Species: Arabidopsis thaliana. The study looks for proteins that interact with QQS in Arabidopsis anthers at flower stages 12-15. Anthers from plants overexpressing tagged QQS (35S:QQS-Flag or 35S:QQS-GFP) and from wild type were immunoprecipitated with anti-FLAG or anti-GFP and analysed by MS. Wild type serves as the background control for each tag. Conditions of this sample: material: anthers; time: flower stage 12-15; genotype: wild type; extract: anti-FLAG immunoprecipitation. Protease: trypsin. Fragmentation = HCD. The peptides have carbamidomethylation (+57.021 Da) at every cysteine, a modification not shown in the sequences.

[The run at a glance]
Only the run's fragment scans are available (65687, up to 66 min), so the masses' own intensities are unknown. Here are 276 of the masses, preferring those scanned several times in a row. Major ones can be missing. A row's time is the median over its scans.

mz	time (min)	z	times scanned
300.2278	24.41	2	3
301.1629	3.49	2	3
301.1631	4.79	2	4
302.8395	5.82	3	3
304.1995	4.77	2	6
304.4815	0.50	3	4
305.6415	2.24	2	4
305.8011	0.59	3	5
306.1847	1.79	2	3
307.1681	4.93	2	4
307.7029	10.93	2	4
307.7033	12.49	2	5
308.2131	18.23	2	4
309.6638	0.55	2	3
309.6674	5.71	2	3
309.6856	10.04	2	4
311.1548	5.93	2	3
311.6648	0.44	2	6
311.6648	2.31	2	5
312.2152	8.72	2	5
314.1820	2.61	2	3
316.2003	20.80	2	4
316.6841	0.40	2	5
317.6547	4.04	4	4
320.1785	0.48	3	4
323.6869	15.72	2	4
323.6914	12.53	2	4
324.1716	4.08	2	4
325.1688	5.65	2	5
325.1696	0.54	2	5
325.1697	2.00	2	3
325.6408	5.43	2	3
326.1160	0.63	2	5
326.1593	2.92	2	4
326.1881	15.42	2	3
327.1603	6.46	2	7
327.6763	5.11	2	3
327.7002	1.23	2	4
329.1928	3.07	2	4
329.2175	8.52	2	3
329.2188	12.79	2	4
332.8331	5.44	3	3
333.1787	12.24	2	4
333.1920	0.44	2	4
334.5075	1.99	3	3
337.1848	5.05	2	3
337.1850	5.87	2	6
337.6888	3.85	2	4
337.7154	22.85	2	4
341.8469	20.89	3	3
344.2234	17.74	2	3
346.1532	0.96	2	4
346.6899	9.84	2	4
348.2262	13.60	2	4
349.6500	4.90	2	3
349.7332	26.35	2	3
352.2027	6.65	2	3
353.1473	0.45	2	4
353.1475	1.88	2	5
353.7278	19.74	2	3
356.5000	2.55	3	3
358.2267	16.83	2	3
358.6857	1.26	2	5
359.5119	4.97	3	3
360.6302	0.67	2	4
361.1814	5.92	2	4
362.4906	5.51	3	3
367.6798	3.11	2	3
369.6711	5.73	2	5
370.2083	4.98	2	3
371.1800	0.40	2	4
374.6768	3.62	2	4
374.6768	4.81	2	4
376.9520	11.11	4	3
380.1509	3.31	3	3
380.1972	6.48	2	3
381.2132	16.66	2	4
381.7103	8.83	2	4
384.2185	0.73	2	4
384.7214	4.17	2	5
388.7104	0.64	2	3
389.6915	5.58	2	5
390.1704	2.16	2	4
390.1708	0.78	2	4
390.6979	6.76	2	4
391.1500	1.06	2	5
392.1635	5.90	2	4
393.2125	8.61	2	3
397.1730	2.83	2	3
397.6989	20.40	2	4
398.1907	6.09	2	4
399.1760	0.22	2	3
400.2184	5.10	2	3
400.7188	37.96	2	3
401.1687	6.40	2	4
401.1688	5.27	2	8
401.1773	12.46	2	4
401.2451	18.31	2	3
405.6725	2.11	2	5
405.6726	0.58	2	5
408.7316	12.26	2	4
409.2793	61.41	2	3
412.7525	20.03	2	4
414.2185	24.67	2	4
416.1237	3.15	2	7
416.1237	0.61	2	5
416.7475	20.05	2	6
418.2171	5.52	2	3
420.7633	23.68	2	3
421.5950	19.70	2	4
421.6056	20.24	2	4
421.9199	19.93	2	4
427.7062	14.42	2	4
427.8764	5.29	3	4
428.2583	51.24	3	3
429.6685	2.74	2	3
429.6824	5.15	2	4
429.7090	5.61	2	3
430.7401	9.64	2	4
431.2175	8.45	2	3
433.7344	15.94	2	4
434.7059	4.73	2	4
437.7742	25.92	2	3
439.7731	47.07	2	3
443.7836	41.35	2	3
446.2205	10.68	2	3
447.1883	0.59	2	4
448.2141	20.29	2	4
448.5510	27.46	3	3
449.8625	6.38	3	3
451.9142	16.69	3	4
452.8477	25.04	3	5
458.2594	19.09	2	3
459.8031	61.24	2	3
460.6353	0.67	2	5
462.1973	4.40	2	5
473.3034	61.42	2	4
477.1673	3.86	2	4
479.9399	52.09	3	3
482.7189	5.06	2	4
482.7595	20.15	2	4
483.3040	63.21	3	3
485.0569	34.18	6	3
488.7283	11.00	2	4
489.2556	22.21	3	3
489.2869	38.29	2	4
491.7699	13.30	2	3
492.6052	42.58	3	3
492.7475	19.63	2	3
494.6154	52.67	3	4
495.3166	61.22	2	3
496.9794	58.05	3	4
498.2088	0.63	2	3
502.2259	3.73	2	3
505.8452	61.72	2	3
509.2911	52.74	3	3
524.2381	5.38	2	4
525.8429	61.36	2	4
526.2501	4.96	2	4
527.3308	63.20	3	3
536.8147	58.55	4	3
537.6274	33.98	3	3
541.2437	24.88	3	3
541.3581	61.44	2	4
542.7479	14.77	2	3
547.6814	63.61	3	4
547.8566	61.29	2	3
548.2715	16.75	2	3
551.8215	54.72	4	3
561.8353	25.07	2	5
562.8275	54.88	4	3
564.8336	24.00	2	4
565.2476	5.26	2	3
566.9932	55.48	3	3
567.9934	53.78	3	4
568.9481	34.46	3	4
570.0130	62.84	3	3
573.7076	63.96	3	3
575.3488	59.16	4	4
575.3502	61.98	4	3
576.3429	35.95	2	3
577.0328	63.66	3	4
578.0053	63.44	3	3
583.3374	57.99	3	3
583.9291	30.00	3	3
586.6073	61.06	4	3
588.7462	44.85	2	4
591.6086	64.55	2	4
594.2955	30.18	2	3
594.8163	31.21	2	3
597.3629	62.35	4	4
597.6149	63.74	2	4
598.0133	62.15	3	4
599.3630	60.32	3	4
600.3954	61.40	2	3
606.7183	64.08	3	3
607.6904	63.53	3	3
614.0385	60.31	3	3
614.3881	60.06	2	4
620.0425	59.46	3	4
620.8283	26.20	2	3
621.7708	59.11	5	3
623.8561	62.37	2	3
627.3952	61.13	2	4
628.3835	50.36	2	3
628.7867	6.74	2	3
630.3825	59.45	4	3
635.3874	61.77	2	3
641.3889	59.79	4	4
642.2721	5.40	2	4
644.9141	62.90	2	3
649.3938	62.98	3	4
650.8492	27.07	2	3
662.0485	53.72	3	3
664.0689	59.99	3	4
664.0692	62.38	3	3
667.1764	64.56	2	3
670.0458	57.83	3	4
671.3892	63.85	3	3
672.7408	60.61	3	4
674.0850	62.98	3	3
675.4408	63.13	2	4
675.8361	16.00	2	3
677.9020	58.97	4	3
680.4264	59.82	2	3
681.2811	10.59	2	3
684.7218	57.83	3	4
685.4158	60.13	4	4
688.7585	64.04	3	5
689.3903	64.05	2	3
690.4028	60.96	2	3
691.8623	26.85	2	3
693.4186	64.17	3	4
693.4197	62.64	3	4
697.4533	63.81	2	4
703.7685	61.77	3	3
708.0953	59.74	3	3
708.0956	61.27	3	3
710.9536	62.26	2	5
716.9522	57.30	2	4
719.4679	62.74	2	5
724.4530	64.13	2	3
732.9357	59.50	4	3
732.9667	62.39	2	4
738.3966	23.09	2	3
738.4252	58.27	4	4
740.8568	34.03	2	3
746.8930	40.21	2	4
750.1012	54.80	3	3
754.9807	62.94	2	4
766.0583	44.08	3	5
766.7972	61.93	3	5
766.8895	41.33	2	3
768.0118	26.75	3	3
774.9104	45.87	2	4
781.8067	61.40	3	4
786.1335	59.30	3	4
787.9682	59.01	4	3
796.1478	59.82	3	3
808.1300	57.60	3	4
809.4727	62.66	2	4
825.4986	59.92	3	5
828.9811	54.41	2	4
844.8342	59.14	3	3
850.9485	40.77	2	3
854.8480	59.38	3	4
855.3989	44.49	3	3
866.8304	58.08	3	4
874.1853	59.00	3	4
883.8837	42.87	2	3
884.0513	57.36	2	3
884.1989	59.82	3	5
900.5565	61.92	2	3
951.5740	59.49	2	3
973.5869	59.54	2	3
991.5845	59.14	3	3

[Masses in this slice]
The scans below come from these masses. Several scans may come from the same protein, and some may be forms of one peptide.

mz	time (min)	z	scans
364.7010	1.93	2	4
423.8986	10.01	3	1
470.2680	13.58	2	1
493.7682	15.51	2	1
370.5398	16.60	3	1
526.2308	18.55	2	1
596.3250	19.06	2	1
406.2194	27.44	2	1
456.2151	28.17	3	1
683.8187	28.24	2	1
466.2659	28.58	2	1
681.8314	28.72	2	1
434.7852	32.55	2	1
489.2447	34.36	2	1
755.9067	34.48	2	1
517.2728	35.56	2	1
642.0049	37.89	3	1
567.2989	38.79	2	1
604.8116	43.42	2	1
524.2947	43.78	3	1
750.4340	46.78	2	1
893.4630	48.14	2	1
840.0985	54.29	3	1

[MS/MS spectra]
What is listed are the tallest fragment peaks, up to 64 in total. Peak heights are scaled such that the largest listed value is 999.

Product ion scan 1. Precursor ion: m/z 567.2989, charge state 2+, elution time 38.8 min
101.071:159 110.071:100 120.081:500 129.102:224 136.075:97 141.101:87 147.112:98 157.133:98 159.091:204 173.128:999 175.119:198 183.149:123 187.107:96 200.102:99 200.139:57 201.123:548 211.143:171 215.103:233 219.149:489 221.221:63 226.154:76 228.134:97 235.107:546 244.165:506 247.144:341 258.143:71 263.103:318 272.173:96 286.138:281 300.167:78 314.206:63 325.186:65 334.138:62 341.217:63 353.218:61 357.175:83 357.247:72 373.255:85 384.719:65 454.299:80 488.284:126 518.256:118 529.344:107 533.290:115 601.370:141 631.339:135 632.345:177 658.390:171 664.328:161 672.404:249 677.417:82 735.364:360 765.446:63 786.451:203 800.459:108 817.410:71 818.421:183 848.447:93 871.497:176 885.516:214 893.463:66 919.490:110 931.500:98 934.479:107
Ions assigned: 101.07 [imm(Q)] | 120.08 [imm(F)] | 175.12 [y(1)] | 235.11 [a(2)] | 263.10 [b(2)] | 334.14 [b(3)] | 373.26 [y(3)] | 488.28 [y(4)] | 601.37 [y(5)] | 672.40 [y(6)] | 800.46 [y(7)] | 871.50 [y(8)]
Proposed sequence: DFAQAIDVVR
Match confidence: fairly confident

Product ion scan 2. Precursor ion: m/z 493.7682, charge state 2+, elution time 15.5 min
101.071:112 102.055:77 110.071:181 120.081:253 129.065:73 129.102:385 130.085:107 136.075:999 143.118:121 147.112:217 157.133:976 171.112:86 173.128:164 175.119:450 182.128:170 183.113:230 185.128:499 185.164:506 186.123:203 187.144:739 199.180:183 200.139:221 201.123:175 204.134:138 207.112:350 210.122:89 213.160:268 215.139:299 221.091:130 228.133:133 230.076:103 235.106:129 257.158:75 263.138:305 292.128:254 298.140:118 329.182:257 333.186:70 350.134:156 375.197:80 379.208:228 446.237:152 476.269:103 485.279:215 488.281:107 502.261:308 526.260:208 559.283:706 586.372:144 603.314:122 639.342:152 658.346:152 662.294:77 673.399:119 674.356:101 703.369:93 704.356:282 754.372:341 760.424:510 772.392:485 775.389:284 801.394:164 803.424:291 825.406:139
Ions assigned: 102.06 [imm(E)] | 175.12 [y(1)] | 187.14 [a(2)] | 215.14 [b(2)] | 298.14 [PEA internal] | 329.18 [b(3)] | 333.19 [y(3)] | 559.28 [y(5)] | 658.35 [y(6)] | 772.39 [y(7)]
Proposed sequence: TLNVPEASR
Match confidence: confident

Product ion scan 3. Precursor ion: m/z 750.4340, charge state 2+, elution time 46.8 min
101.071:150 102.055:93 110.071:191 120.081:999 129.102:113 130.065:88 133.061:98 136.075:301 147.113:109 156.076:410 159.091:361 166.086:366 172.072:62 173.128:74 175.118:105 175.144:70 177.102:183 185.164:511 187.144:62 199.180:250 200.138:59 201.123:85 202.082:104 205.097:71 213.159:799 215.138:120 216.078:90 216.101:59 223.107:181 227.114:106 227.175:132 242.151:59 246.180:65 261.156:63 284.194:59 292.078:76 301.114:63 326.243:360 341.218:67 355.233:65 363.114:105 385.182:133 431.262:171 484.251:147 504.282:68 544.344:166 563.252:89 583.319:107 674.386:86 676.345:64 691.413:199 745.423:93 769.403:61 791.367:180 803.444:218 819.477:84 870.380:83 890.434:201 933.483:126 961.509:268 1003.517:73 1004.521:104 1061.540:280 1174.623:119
Ions assigned: 129.10 [y(1)-H2O] | 147.11 [y(1)] | 185.16 [a(2)] | 213.16 [b(2)] | 242.15 [IGA internal] | 261.16 [y(2)] | 326.24 [b(3)] | 355.23 [IIGA internal] | 504.28 [y(5)] | 674.39 [y(7)] | 745.42 [y(8)] | 933.48 [y(10)] | 1004.52 [y(11)] | 1061.54 [y(12)] | 1174.62 [y(13)]
Proposed sequence: IVIIGAGMAGLTAANK
Match confidence: confident

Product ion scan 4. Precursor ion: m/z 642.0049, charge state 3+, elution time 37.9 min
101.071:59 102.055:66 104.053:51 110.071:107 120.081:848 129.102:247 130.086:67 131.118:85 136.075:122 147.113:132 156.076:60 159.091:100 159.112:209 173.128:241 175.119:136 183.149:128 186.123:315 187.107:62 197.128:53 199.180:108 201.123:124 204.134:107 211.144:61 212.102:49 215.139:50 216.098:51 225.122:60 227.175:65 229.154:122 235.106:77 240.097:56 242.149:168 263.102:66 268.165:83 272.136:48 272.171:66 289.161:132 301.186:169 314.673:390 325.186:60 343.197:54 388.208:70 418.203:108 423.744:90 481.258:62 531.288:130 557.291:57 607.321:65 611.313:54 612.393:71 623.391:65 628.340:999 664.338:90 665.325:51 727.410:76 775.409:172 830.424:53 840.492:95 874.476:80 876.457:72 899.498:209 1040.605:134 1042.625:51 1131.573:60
Ions assigned: 101.07 [imm(Q)] | 102.06 [imm(E)] | 110.07 [imm(H)] | 120.08 [imm(F)] | 173.13 [LS-CO internal] | 175.12 [y(1)] | 183.15 [PL-CO internal] | 199.18 [a(2)] | 201.12 [LS internal] | 211.14 [PL internal] | 227.18 [b(2)] | 268.17 [GPL internal] | 272.14 [y(2)-NH3] | 289.16 [y(2)] | 314.67 [y(5)++] | 388.21 [y(6)++] | 418.20 [y(3)] | 481.26 [b(9)++] | 531.29 [y(4)] | 607.32 [b(5)] | 611.31 [y(5)-NH3] | 628.34 [y(5)] | 664.34 [b(6)] | 775.41 [y(6)] | 874.48 [b(8)] | 876.46 [y(7)] | 1131.57 [b(11)-H2O]
Proposed sequence: ILDHQGPLSSTFPIENR
Match confidence: confident
Probable co-eluting peptide: IQTVIDAGVIPR [z=2] - 242.15 [b(2)] | 272.17 [y(2)] | 343.20 [b(3)] | 727.41 [y(7)] | 840.49 [y(8)] | 1040.61 [y(10)]

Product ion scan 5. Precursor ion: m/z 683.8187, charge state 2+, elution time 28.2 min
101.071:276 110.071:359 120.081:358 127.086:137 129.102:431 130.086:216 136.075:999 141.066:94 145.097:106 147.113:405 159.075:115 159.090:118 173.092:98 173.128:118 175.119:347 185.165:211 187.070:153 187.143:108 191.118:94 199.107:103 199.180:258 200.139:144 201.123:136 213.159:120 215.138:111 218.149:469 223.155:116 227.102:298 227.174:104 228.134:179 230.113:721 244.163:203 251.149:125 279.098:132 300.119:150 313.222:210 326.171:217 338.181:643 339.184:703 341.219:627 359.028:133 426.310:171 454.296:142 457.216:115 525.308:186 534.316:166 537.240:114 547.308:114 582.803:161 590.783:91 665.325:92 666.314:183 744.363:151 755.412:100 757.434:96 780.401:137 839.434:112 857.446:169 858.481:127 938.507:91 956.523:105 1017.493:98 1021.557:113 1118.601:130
Ions assigned: 110.07 [imm(H)] | 120.08 [imm(F)] | 129.10 [y(1)-H2O] | 130.09 [y(1)-NH3] | 136.08 [imm(Y)] | 147.11 [y(1)] | 159.08 [a(2)] | 187.07 [b(2)] | 200.14 [y(2)-H2O] | 201.12 [y(2)-NH3] | 218.15 [y(2)] | 457.22 [FAHT internal] | 547.31 [y(5)] | 590.78 [y(10)++] | 1017.49 [y(9)]
Proposed sequence: ADYDFAHTLDAK
Match confidence: confident

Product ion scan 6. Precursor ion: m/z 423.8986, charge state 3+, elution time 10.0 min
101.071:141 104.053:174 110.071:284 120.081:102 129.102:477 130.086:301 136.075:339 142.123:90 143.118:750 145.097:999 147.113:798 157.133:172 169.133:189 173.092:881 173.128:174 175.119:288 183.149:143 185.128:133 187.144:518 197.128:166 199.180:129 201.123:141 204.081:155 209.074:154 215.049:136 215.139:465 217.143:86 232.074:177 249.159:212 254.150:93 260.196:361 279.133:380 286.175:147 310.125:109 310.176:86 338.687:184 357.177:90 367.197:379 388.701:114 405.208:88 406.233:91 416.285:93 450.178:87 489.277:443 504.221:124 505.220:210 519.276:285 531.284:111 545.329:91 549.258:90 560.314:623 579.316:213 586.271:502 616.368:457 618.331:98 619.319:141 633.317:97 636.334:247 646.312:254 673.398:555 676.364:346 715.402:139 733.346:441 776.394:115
Ions assigned: 110.07 [imm(H)] | 129.10 [y(1)-H2O] | 130.09 [y(1)-NH3] | 145.10 [a(2)] | 147.11 [y(1)] | 173.09 [b(2)]
Proposed sequence: TATITPIHSNSK
Match confidence: tentative

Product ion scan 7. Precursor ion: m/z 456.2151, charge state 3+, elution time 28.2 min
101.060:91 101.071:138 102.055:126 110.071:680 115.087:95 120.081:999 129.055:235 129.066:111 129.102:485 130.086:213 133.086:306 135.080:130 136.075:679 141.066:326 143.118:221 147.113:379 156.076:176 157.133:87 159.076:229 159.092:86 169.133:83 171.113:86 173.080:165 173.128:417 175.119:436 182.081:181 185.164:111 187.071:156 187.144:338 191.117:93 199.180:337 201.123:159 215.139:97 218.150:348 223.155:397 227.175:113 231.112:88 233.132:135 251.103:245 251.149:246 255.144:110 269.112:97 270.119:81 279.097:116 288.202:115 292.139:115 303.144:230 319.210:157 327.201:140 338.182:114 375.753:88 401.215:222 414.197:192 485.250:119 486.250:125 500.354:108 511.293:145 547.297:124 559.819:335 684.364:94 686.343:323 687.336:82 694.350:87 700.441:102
The same neutral mass as scan 5, at another charge and at about the same time. Recurring here: that scan's b(2), y(1) and y(2).
Ions assigned: 110.07 [imm(H)] | 120.08 [imm(F)] | 129.10 [y(1)-H2O] | 130.09 [y(1)-NH3] | 136.08 [imm(Y)] | 147.11 [y(1)] | 159.08 [a(2)] | 187.07 [b(2)] | 201.12 [y(2)-NH3] | 218.15 [y(2)] | 684.36 [y(6)]
Proposed sequence: ADYDFAHTLDAK
Match confidence: fairly confident

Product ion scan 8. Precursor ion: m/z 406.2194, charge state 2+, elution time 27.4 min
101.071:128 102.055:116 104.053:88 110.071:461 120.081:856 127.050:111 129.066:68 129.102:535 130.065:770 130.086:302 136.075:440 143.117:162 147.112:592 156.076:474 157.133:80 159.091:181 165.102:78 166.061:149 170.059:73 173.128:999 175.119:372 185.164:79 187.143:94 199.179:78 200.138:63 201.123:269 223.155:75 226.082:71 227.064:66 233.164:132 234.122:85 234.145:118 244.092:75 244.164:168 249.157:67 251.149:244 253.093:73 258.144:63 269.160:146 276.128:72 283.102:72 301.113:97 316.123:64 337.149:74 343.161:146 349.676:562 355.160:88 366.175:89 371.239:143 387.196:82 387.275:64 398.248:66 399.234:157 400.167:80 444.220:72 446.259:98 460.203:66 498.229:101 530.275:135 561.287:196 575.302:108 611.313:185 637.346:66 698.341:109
Ions assigned: nothing assigned
Proposed sequence: not identified

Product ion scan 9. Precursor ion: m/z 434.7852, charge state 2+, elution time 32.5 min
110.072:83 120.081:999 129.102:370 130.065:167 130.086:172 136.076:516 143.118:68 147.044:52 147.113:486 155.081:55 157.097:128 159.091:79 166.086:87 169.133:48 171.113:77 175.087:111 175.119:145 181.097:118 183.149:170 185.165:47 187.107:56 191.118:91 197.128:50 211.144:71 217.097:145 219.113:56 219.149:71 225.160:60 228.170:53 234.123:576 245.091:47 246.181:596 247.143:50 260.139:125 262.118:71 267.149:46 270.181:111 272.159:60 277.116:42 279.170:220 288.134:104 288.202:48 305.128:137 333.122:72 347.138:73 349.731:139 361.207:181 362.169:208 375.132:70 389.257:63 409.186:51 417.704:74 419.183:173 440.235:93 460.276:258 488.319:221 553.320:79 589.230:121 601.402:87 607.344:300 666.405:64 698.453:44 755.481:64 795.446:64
Ions assigned: 143.12 [a(2)] | 171.11 [b(2)] | 175.12 [y(1)] | 288.20 [y(2)] | 349.73 [y(6)++] | 488.32 [y(4)] | 601.40 [y(5)] | 698.45 [y(6)] | 755.48 [y(7)]
Proposed sequence: LGPIVTLR
Match confidence: fairly confident
Probable co-eluting peptide: NFFVDVK [z=2] - 147.11 [y(1)] | 246.18 [y(2)] | 262.12 [b(2)] | 361.21 [y(3)] | 409.19 [b(3)] | 460.28 [y(4)] | 607.34 [y(5)]

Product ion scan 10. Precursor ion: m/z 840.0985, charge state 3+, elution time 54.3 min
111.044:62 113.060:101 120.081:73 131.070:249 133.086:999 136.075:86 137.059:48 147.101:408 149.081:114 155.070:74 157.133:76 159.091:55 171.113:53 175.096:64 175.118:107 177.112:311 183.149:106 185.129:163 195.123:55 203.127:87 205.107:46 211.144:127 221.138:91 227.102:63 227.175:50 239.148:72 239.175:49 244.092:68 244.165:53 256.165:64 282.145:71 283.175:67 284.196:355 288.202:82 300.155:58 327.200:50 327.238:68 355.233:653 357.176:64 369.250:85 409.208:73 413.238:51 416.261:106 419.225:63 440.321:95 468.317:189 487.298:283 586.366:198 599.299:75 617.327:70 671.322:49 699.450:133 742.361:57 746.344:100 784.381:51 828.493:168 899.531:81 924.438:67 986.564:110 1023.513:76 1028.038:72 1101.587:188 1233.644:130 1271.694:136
Ions assigned: 120.08 [imm(F)] | 136.08 [imm(Y)] | 244.09 [b(2)] | 357.18 [b(3)] | 419.23 [y(4)] | 617.33 [y(11)++] | 746.34 [b(6)] | 924.44 [y(8)] | 1023.51 [y(9)] | 1233.64 [y(11)]
Proposed sequence: NELQNFPELSLPLVDYVQTGNK
Match confidence: fairly confident

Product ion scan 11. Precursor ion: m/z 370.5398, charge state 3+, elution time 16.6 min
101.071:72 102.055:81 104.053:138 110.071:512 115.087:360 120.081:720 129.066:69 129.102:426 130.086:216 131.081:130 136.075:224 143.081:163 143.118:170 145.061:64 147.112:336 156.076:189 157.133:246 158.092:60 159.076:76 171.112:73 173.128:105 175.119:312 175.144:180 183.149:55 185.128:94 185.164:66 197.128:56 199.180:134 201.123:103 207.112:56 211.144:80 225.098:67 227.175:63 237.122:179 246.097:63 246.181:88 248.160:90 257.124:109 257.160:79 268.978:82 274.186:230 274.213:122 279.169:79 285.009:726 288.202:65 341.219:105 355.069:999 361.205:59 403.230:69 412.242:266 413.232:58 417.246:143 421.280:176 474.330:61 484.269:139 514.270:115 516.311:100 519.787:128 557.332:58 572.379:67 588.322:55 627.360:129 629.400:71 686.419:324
Ions assigned: 102.06 [imm(E)] | 110.07 [imm(H)] | 115.09 [a(2)] | 143.08 [b(2)] | 158.09 [y(1)-NH3] | 175.12 [y(1)] | 257.16 [y(2)-NH3] | 274.19 [y(2)] | 403.23 [y(3)] | 412.24 [y(7)++] | 484.27 [y(9)++] | 516.31 [y(4)] | 519.79 [y(10)++] | 629.40 [y(5)] | 686.42 [y(6)]
Proposed sequence: AAGSHGLLEVR
Match confidence: confident

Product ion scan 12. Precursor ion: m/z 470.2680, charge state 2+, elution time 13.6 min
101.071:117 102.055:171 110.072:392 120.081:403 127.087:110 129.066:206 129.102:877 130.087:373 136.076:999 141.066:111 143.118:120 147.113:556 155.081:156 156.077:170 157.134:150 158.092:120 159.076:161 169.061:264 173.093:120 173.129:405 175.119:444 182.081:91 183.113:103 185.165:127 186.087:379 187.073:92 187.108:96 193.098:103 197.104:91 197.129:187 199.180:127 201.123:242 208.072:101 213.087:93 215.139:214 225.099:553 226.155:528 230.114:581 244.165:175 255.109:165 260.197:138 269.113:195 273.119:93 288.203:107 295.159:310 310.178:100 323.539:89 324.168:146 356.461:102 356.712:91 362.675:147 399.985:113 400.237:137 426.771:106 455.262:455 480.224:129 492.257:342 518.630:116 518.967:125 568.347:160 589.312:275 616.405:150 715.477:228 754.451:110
Ions assigned: 101.07 [imm(Q)] | 158.09 [a(2)] | 169.06 [b(2)-NH3] | 186.09 [b(2)] | 213.09 [y(2)-NH3] | 230.11 [y(2)] | 255.11 [b(3)-H2O] | 273.12 [b(3)] | 455.26 [y(4)] | 568.35 [y(5)] | 754.45 [y(7)]
Proposed sequence: GQSVLPKPN
Match confidence: confident

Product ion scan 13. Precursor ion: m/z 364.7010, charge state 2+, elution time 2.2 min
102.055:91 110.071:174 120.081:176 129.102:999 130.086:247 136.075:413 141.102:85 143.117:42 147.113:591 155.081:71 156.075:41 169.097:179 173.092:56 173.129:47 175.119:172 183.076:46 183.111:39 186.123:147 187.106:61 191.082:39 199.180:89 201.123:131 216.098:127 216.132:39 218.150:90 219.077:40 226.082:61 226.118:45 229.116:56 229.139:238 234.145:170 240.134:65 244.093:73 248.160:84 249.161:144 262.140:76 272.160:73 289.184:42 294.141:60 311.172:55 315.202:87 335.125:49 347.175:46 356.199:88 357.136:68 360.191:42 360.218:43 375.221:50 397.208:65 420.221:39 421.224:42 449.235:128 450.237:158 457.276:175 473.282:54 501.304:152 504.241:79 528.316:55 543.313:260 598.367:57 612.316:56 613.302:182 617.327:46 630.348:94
Ions assigned: 102.06 [a(1)] | 129.10 [y(1)-H2O] | 130.09 [y(1)-NH3] | 147.11 [y(1)] | 173.09 [a(2)] | 183.08 [b(2)-H2O] | 201.12 [y(2)-NH3] | 218.15 [y(2)] | 229.14 [y(5)++] | 240.13 [AAP internal] | 272.16 [y(3)-NH3] | 289.18 [y(3)] | 311.17 [AAPA internal] | 360.22 [y(4)] | 457.28 [y(5)] | 528.32 [y(6)]
Proposed sequence: EAAPAAAK
Match confidence: confident

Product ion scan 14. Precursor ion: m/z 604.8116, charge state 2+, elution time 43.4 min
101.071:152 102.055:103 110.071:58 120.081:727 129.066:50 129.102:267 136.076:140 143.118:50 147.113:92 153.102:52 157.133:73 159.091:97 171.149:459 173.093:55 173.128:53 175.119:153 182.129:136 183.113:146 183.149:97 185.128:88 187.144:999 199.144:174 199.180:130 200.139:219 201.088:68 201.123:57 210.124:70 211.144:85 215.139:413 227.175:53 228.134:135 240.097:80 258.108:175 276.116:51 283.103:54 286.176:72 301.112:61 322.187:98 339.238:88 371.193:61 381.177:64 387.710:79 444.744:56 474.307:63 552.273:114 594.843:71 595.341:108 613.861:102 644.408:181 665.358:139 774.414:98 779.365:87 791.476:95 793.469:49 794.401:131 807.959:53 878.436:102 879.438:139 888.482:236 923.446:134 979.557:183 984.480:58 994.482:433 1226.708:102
Ions assigned: 102.06 [imm(E)] | 120.08 [imm(F)] | 175.12 [y(1)] | 187.14 [a(2)] | 215.14 [b(2)] | 286.18 [b(3)] | 322.19 [y(2)] | 552.27 [y(4)] | 665.36 [y(5)] | 794.40 [y(6)] | 923.45 [y(7)] | 994.48 [y(8)]
Proposed sequence: TLAEELTEFR
Match confidence: confident

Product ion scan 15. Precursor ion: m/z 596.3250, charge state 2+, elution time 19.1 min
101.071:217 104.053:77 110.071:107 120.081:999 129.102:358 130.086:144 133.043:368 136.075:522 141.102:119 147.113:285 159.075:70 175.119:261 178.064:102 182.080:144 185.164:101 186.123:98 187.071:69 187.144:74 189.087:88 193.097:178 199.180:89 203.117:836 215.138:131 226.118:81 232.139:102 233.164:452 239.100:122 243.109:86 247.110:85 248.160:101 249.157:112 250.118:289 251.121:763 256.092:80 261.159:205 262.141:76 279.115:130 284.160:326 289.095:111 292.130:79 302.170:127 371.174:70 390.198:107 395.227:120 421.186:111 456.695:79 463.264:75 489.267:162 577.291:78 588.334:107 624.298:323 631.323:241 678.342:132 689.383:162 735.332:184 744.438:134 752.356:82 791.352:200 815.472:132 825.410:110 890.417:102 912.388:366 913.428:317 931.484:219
Ions assigned: 101.07 [imm(Q)] | 120.08 [imm(F)] | 129.10 [y(1)-H2O] | 130.09 [y(1)-NH3] | 147.11 [y(1)] | 233.16 [a(2)] | 261.16 [b(2)] | 262.14 [y(2)] | 390.20 [y(3)] | 489.27 [y(4)] | 588.33 [y(5)] | 689.38 [y(6)] | 931.48 [y(8)]
Proposed sequence: IFNQTVVQDK
Match confidence: fairly confident

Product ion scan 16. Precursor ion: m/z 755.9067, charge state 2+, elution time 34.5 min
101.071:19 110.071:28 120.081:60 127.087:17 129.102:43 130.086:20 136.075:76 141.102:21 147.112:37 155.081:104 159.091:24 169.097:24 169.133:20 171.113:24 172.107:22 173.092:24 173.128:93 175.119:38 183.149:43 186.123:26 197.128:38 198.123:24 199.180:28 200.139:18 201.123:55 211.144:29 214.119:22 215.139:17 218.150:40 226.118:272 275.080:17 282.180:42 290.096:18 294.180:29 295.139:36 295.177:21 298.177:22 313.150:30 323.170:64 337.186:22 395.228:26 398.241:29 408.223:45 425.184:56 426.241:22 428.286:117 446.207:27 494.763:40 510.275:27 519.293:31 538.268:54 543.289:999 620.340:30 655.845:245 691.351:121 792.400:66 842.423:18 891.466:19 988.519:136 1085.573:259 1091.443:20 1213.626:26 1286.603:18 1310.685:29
Ions assigned: 120.08 [imm(F)] | 127.09 [PG-CO internal] | 141.10 [AP-CO internal] | 155.08 [PG internal] | 169.10 [AP internal] | 169.13 [PV-CO internal] | 173.13 [a(2)] | 175.12 [y(1)] | 183.15 [IP-CO internal] | 197.13 [PV internal] | 201.12 [b(2)] | 211.14 [IP internal] | 226.12 [PGA internal] | 294.18 [PPV internal] | 298.18 [b(3)] | 313.15 [PAGS internal] | 323.17 [PGAP internal] | 337.19 [b(4)-H2O] | 395.23 [PPVT internal] | 408.22 [b(5)-H2O] | 494.76 [y(10)++] | 519.29 [PGAPPV internal] | 543.29 [y(11)++] | 620.34 [b(7)] | 655.85 [y(14)++] | 691.35 [y(7)] | 792.40 [y(8)] | 891.47 [y(9)] | 988.52 [y(10)] | 1085.57 [y(11)] | 1213.63 [y(13)] | 1310.69 [y(14)]
Proposed sequence: SIPGAPPVTPAGSFGR
Match confidence: confident

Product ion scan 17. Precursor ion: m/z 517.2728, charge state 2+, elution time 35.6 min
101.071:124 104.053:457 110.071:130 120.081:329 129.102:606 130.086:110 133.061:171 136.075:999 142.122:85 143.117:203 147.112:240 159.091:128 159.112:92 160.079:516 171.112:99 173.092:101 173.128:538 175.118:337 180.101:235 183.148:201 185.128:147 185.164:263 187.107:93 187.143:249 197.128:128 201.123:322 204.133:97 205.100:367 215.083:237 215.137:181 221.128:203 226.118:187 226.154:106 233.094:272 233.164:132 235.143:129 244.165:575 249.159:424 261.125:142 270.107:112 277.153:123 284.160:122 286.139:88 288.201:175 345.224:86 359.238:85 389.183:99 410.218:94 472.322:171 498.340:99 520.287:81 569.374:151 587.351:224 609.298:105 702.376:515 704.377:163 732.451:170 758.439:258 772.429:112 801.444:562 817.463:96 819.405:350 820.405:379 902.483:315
Ions assigned: 104.05 [imm(M)] | 175.12 [y(1)] | 205.10 [a(2)] | 215.08 [b(2)-H2O] | 233.09 [b(2)] | 359.24 [y(3)] | 472.32 [y(4)] | 587.35 [y(5)] | 702.38 [y(6)] | 801.44 [y(7)] | 902.48 [y(8)]
Proposed sequence: MTVDDLIAR
Match confidence: confident

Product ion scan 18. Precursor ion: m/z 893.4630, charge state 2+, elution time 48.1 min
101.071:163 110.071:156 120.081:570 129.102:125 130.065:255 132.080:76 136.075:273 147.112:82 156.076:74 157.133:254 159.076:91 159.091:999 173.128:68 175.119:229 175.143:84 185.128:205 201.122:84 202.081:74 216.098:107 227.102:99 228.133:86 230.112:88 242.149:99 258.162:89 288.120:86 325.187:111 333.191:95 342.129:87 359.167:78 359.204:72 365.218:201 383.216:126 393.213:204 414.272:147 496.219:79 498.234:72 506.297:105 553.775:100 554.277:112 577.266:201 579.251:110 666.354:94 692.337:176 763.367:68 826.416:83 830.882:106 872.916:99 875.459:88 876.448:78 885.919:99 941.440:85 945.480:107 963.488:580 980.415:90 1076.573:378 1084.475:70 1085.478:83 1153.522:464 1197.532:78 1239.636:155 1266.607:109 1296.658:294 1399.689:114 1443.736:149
Ions assigned: 120.08 [imm(F)] | 136.08 [imm(Y)] | 157.13 [a(2)] | 175.12 [y(1)] | 185.13 [b(2)] | 230.11 [AGT internal] | 242.15 [b(3)] | 325.19 [b(4)-H2O] | 333.19 [y(3)] | 666.35 [y(6)] | 692.34 [b(7)-H2O] | 945.48 [y(9)-H2O] | 963.49 [y(9)] | 1076.57 [y(10)] | 1239.64 [y(11)] | 1296.66 [y(12)] | 1443.74 [y(13)]
Proposed sequence: IAGTFGYLAPEYAVTGR
Match confidence: confident

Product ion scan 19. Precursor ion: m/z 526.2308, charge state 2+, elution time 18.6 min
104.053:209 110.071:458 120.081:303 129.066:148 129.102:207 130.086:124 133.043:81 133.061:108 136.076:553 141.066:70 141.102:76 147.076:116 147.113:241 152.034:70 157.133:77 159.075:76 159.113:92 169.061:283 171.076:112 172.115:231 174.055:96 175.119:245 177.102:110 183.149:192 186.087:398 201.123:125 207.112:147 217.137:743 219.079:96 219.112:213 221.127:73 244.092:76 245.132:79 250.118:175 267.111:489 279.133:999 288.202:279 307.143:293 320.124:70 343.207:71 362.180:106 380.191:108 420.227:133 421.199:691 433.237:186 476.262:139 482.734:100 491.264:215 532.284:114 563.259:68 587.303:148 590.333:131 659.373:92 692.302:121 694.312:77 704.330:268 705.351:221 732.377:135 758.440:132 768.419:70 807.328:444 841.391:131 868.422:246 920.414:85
Ions assigned: 104.05 [imm(M)] | 133.04 [imm(C(cam))] | 175.12 [y(1)] | 217.14 [a(2)] | 245.13 [b(2)] | 288.20 [y(2)] | 563.26 [y(4)] | 692.30 [y(5)] | 807.33 [y(6)] | 920.41 [y(7)]
Proposed sequence: MIDECDLR
Match confidence: confident

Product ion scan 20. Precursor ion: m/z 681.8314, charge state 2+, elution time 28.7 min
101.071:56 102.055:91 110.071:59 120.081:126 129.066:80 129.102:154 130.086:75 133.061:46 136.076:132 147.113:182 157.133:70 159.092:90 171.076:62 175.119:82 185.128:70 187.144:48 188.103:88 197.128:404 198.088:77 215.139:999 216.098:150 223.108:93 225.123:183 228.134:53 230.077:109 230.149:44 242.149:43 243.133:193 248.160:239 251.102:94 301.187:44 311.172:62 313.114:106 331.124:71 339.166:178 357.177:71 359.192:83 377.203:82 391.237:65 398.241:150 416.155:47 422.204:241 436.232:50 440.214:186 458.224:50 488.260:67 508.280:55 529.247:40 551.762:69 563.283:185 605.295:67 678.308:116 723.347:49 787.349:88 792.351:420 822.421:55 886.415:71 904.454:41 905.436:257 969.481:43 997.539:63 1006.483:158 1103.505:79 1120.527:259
Ions assigned: 102.06 [a(1)] | 129.10 [y(1)-H2O] | 130.09 [y(1)-NH3] | 147.11 [y(1)] | 159.09 [imm(W)] | 188.10 [NT-CO internal] | 198.09 [NT-H2O internal] | 215.14 [a(2)] | 216.10 [NT internal] | 225.12 [b(2)-H2O] | 228.13 [IN internal] | 230.08 [ND internal] | 230.15 [y(2)-H2O] | 243.13 [b(2)] | 248.16 [y(2)] | 339.17 [b(3)-H2O] | 357.18 [b(3)] | 359.19 [y(3)-H2O] | 377.20 [y(3)] | 416.16 [NDW internal] | 440.21 [b(4)-H2O] | 458.22 [b(4)] | 551.76 [y(9)-H2O++] | 563.28 [y(4)] | 678.31 [y(5)] | 792.35 [y(6)] | 905.44 [y(7)] | 1006.48 [y(8)] | 1103.51 [y(9)-NH3] | 1120.53 [y(9)]
Proposed sequence: EINTLNDWETK
Match confidence: confident

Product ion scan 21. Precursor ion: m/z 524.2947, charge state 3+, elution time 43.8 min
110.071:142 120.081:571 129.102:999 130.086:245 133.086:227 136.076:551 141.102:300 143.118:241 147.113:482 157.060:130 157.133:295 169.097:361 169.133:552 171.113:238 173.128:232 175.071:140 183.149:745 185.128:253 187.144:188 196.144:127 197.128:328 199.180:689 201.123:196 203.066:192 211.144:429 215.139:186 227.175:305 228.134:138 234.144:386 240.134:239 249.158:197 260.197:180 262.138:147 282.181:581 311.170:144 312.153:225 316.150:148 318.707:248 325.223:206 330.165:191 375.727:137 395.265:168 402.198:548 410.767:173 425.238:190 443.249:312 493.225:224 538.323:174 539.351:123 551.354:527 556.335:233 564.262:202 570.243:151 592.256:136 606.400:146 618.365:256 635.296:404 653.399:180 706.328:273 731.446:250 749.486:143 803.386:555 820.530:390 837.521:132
Ions assigned: 129.10 [y(1)-H2O] | 130.09 [y(1)-NH3] | 147.11 [y(1)] | 199.18 [a(2)] | 227.18 [b(2)] | 234.14 [y(2)] | 240.13 [PAA internal] | 311.17 [PAAA internal] | 312.15 [LDT-H2O internal] | 330.17 [LDT internal] | 402.20 [y(9)++] | 425.24 [b(4)-H2O] | 443.25 [b(4)] | 493.23 [y(5)] | 538.32 [b(5)-H2O] | 556.34 [b(5)] | 564.26 [y(6)] | 635.30 [y(7)] | 803.39 [y(9)]
Proposed sequence: LLDTILVPAAASGDSK
Match confidence: confident

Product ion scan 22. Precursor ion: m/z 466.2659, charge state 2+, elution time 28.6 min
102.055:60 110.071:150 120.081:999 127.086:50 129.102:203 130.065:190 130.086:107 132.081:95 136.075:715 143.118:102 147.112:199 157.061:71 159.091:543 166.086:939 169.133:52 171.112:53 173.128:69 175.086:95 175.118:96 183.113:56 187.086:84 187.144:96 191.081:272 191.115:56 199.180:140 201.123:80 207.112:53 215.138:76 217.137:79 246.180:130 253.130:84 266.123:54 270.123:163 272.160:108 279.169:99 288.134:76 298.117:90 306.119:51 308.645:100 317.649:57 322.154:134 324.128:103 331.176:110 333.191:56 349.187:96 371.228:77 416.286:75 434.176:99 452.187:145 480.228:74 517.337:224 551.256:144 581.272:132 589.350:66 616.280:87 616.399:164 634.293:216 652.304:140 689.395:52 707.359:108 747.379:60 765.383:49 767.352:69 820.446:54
Ions assigned: 102.06 [a(1)] | 129.10 [y(1)-H2O] | 130.09 [y(1)-NH3] | 147.11 [y(1)] | 159.09 [imm(W)] | 246.18 [y(2)] | 288.13 [a(2)] | 298.12 [b(2)-H2O] | 416.29 [y(4)] | 517.34 [y(5)] | 616.40 [y(6)]
Proposed sequence: EWVTAVVK
Match confidence: confident

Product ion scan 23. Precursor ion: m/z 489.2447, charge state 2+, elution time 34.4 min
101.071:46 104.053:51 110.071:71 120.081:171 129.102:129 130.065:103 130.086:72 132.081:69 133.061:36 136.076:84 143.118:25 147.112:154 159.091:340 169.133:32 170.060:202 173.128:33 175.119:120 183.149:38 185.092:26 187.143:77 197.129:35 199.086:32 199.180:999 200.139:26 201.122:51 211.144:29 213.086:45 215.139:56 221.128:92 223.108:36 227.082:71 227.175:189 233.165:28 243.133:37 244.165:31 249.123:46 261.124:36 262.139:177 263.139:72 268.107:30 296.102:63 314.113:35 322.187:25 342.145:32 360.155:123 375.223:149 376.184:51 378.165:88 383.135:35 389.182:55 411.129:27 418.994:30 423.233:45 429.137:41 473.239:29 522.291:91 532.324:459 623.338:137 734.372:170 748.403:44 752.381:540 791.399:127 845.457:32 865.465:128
Ions assigned: 120.08 [imm(F)] | 159.09 [imm(W)] | 175.12 [y(1)] | 322.19 [y(2)] | 473.24 [DPLF internal] | 532.32 [y(4)] | 791.40 [y(7)]
Proposed sequence: WGSDPLFR
Match confidence: confident
Probable co-eluting peptide: LIETFLDK [z=2] - 147.11 [y(1)] | 227.18 [b(2)] | 262.14 [y(2)] | 375.22 [y(3)] | 522.29 [y(4)] | 623.34 [y(5)] | 752.38 [y(6)] | 865.47 [y(7)]

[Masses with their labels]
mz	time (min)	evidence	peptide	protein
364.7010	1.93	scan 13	EAAPAAAK	GRF1
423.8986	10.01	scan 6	TATITPIHSNSK (uncertain)	PAO5, if the peptide is right
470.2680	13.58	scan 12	GQSVLPKPN	SGT1B
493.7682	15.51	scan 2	TLNVPEASR	SEC23A
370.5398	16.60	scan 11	AAGSHGLLEVR	SEC23A
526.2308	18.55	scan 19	MIDECDLR	SGT1B
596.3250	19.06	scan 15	IFNQTVVQDK	At2g47970
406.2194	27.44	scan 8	unknown	-
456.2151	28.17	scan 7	ADYDFAHTLDAK	PDIL1-2
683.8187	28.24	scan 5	ADYDFAHTLDAK	PDIL1-2
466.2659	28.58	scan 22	EWVTAVVK	At2g47970 (or a close relative)
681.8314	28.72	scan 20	EINTLNDWETK	MP3
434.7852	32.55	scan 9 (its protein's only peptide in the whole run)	LGPIVTLR	CYP89A2 (rests on one peptide)
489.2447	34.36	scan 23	WGSDPLFR	PAO5
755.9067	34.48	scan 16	SIPGAPPVTPAGSFGR	At2g47970
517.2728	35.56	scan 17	MTVDDLIAR	At2g47970
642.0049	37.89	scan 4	ILDHQGPLSSTFPIENR	At2g47970
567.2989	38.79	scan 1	DFAQAIDVVR	-
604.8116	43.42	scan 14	TLAEELTEFR	SEC23A
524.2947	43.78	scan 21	LLDTILVPAAASGDSK	GRF1
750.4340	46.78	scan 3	IVIIGAGMAGLTAANK	PAO5
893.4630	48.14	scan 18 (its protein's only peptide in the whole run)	IAGTFGYLAPEYAVTGR	TMK1 (or a close relative) (rests on one peptide)
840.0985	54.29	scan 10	NELQNFPELSLPLVDYVQTGNK	SEC23A

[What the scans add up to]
- Scans 2, 10, 11 and 14: 4 peptides of Protein transport protein SEC23 A (SEC23A, Q84WV4). These scans cover residues 245-266, 383-391, 523-533 and 792-801 of its 880 residues.
- Scans 3 and 23: 2 peptides of Probable polyamine oxidase 5 (PAO5, Q9SU79). These scans cover residues 7-22 and 444-451 of its 533 residues. Scan 6 may belong here too.
- Scans 4, 15, 16, 17 and 22: 5 peptides of NPL4-like protein 2 (At2g47970, O82264). These scans cover residues 92-107, 109-117, 214-223, 247-254 and 325-341 of its 413 residues. 1 of the peptides could also come from a close relative.
- Scans 12 and 19: 2 peptides of Protein SGT1 homolog B (SGT1B, Q9SUT5). These scans cover residues 109-116 and 250-258 of its 358 residues.
- Scans 13 and 21: 2 peptides of 14-3-3-like protein GF14 chi (GRF1, P42643). These scans cover residues 111-126 and 253-260 of its 267 residues.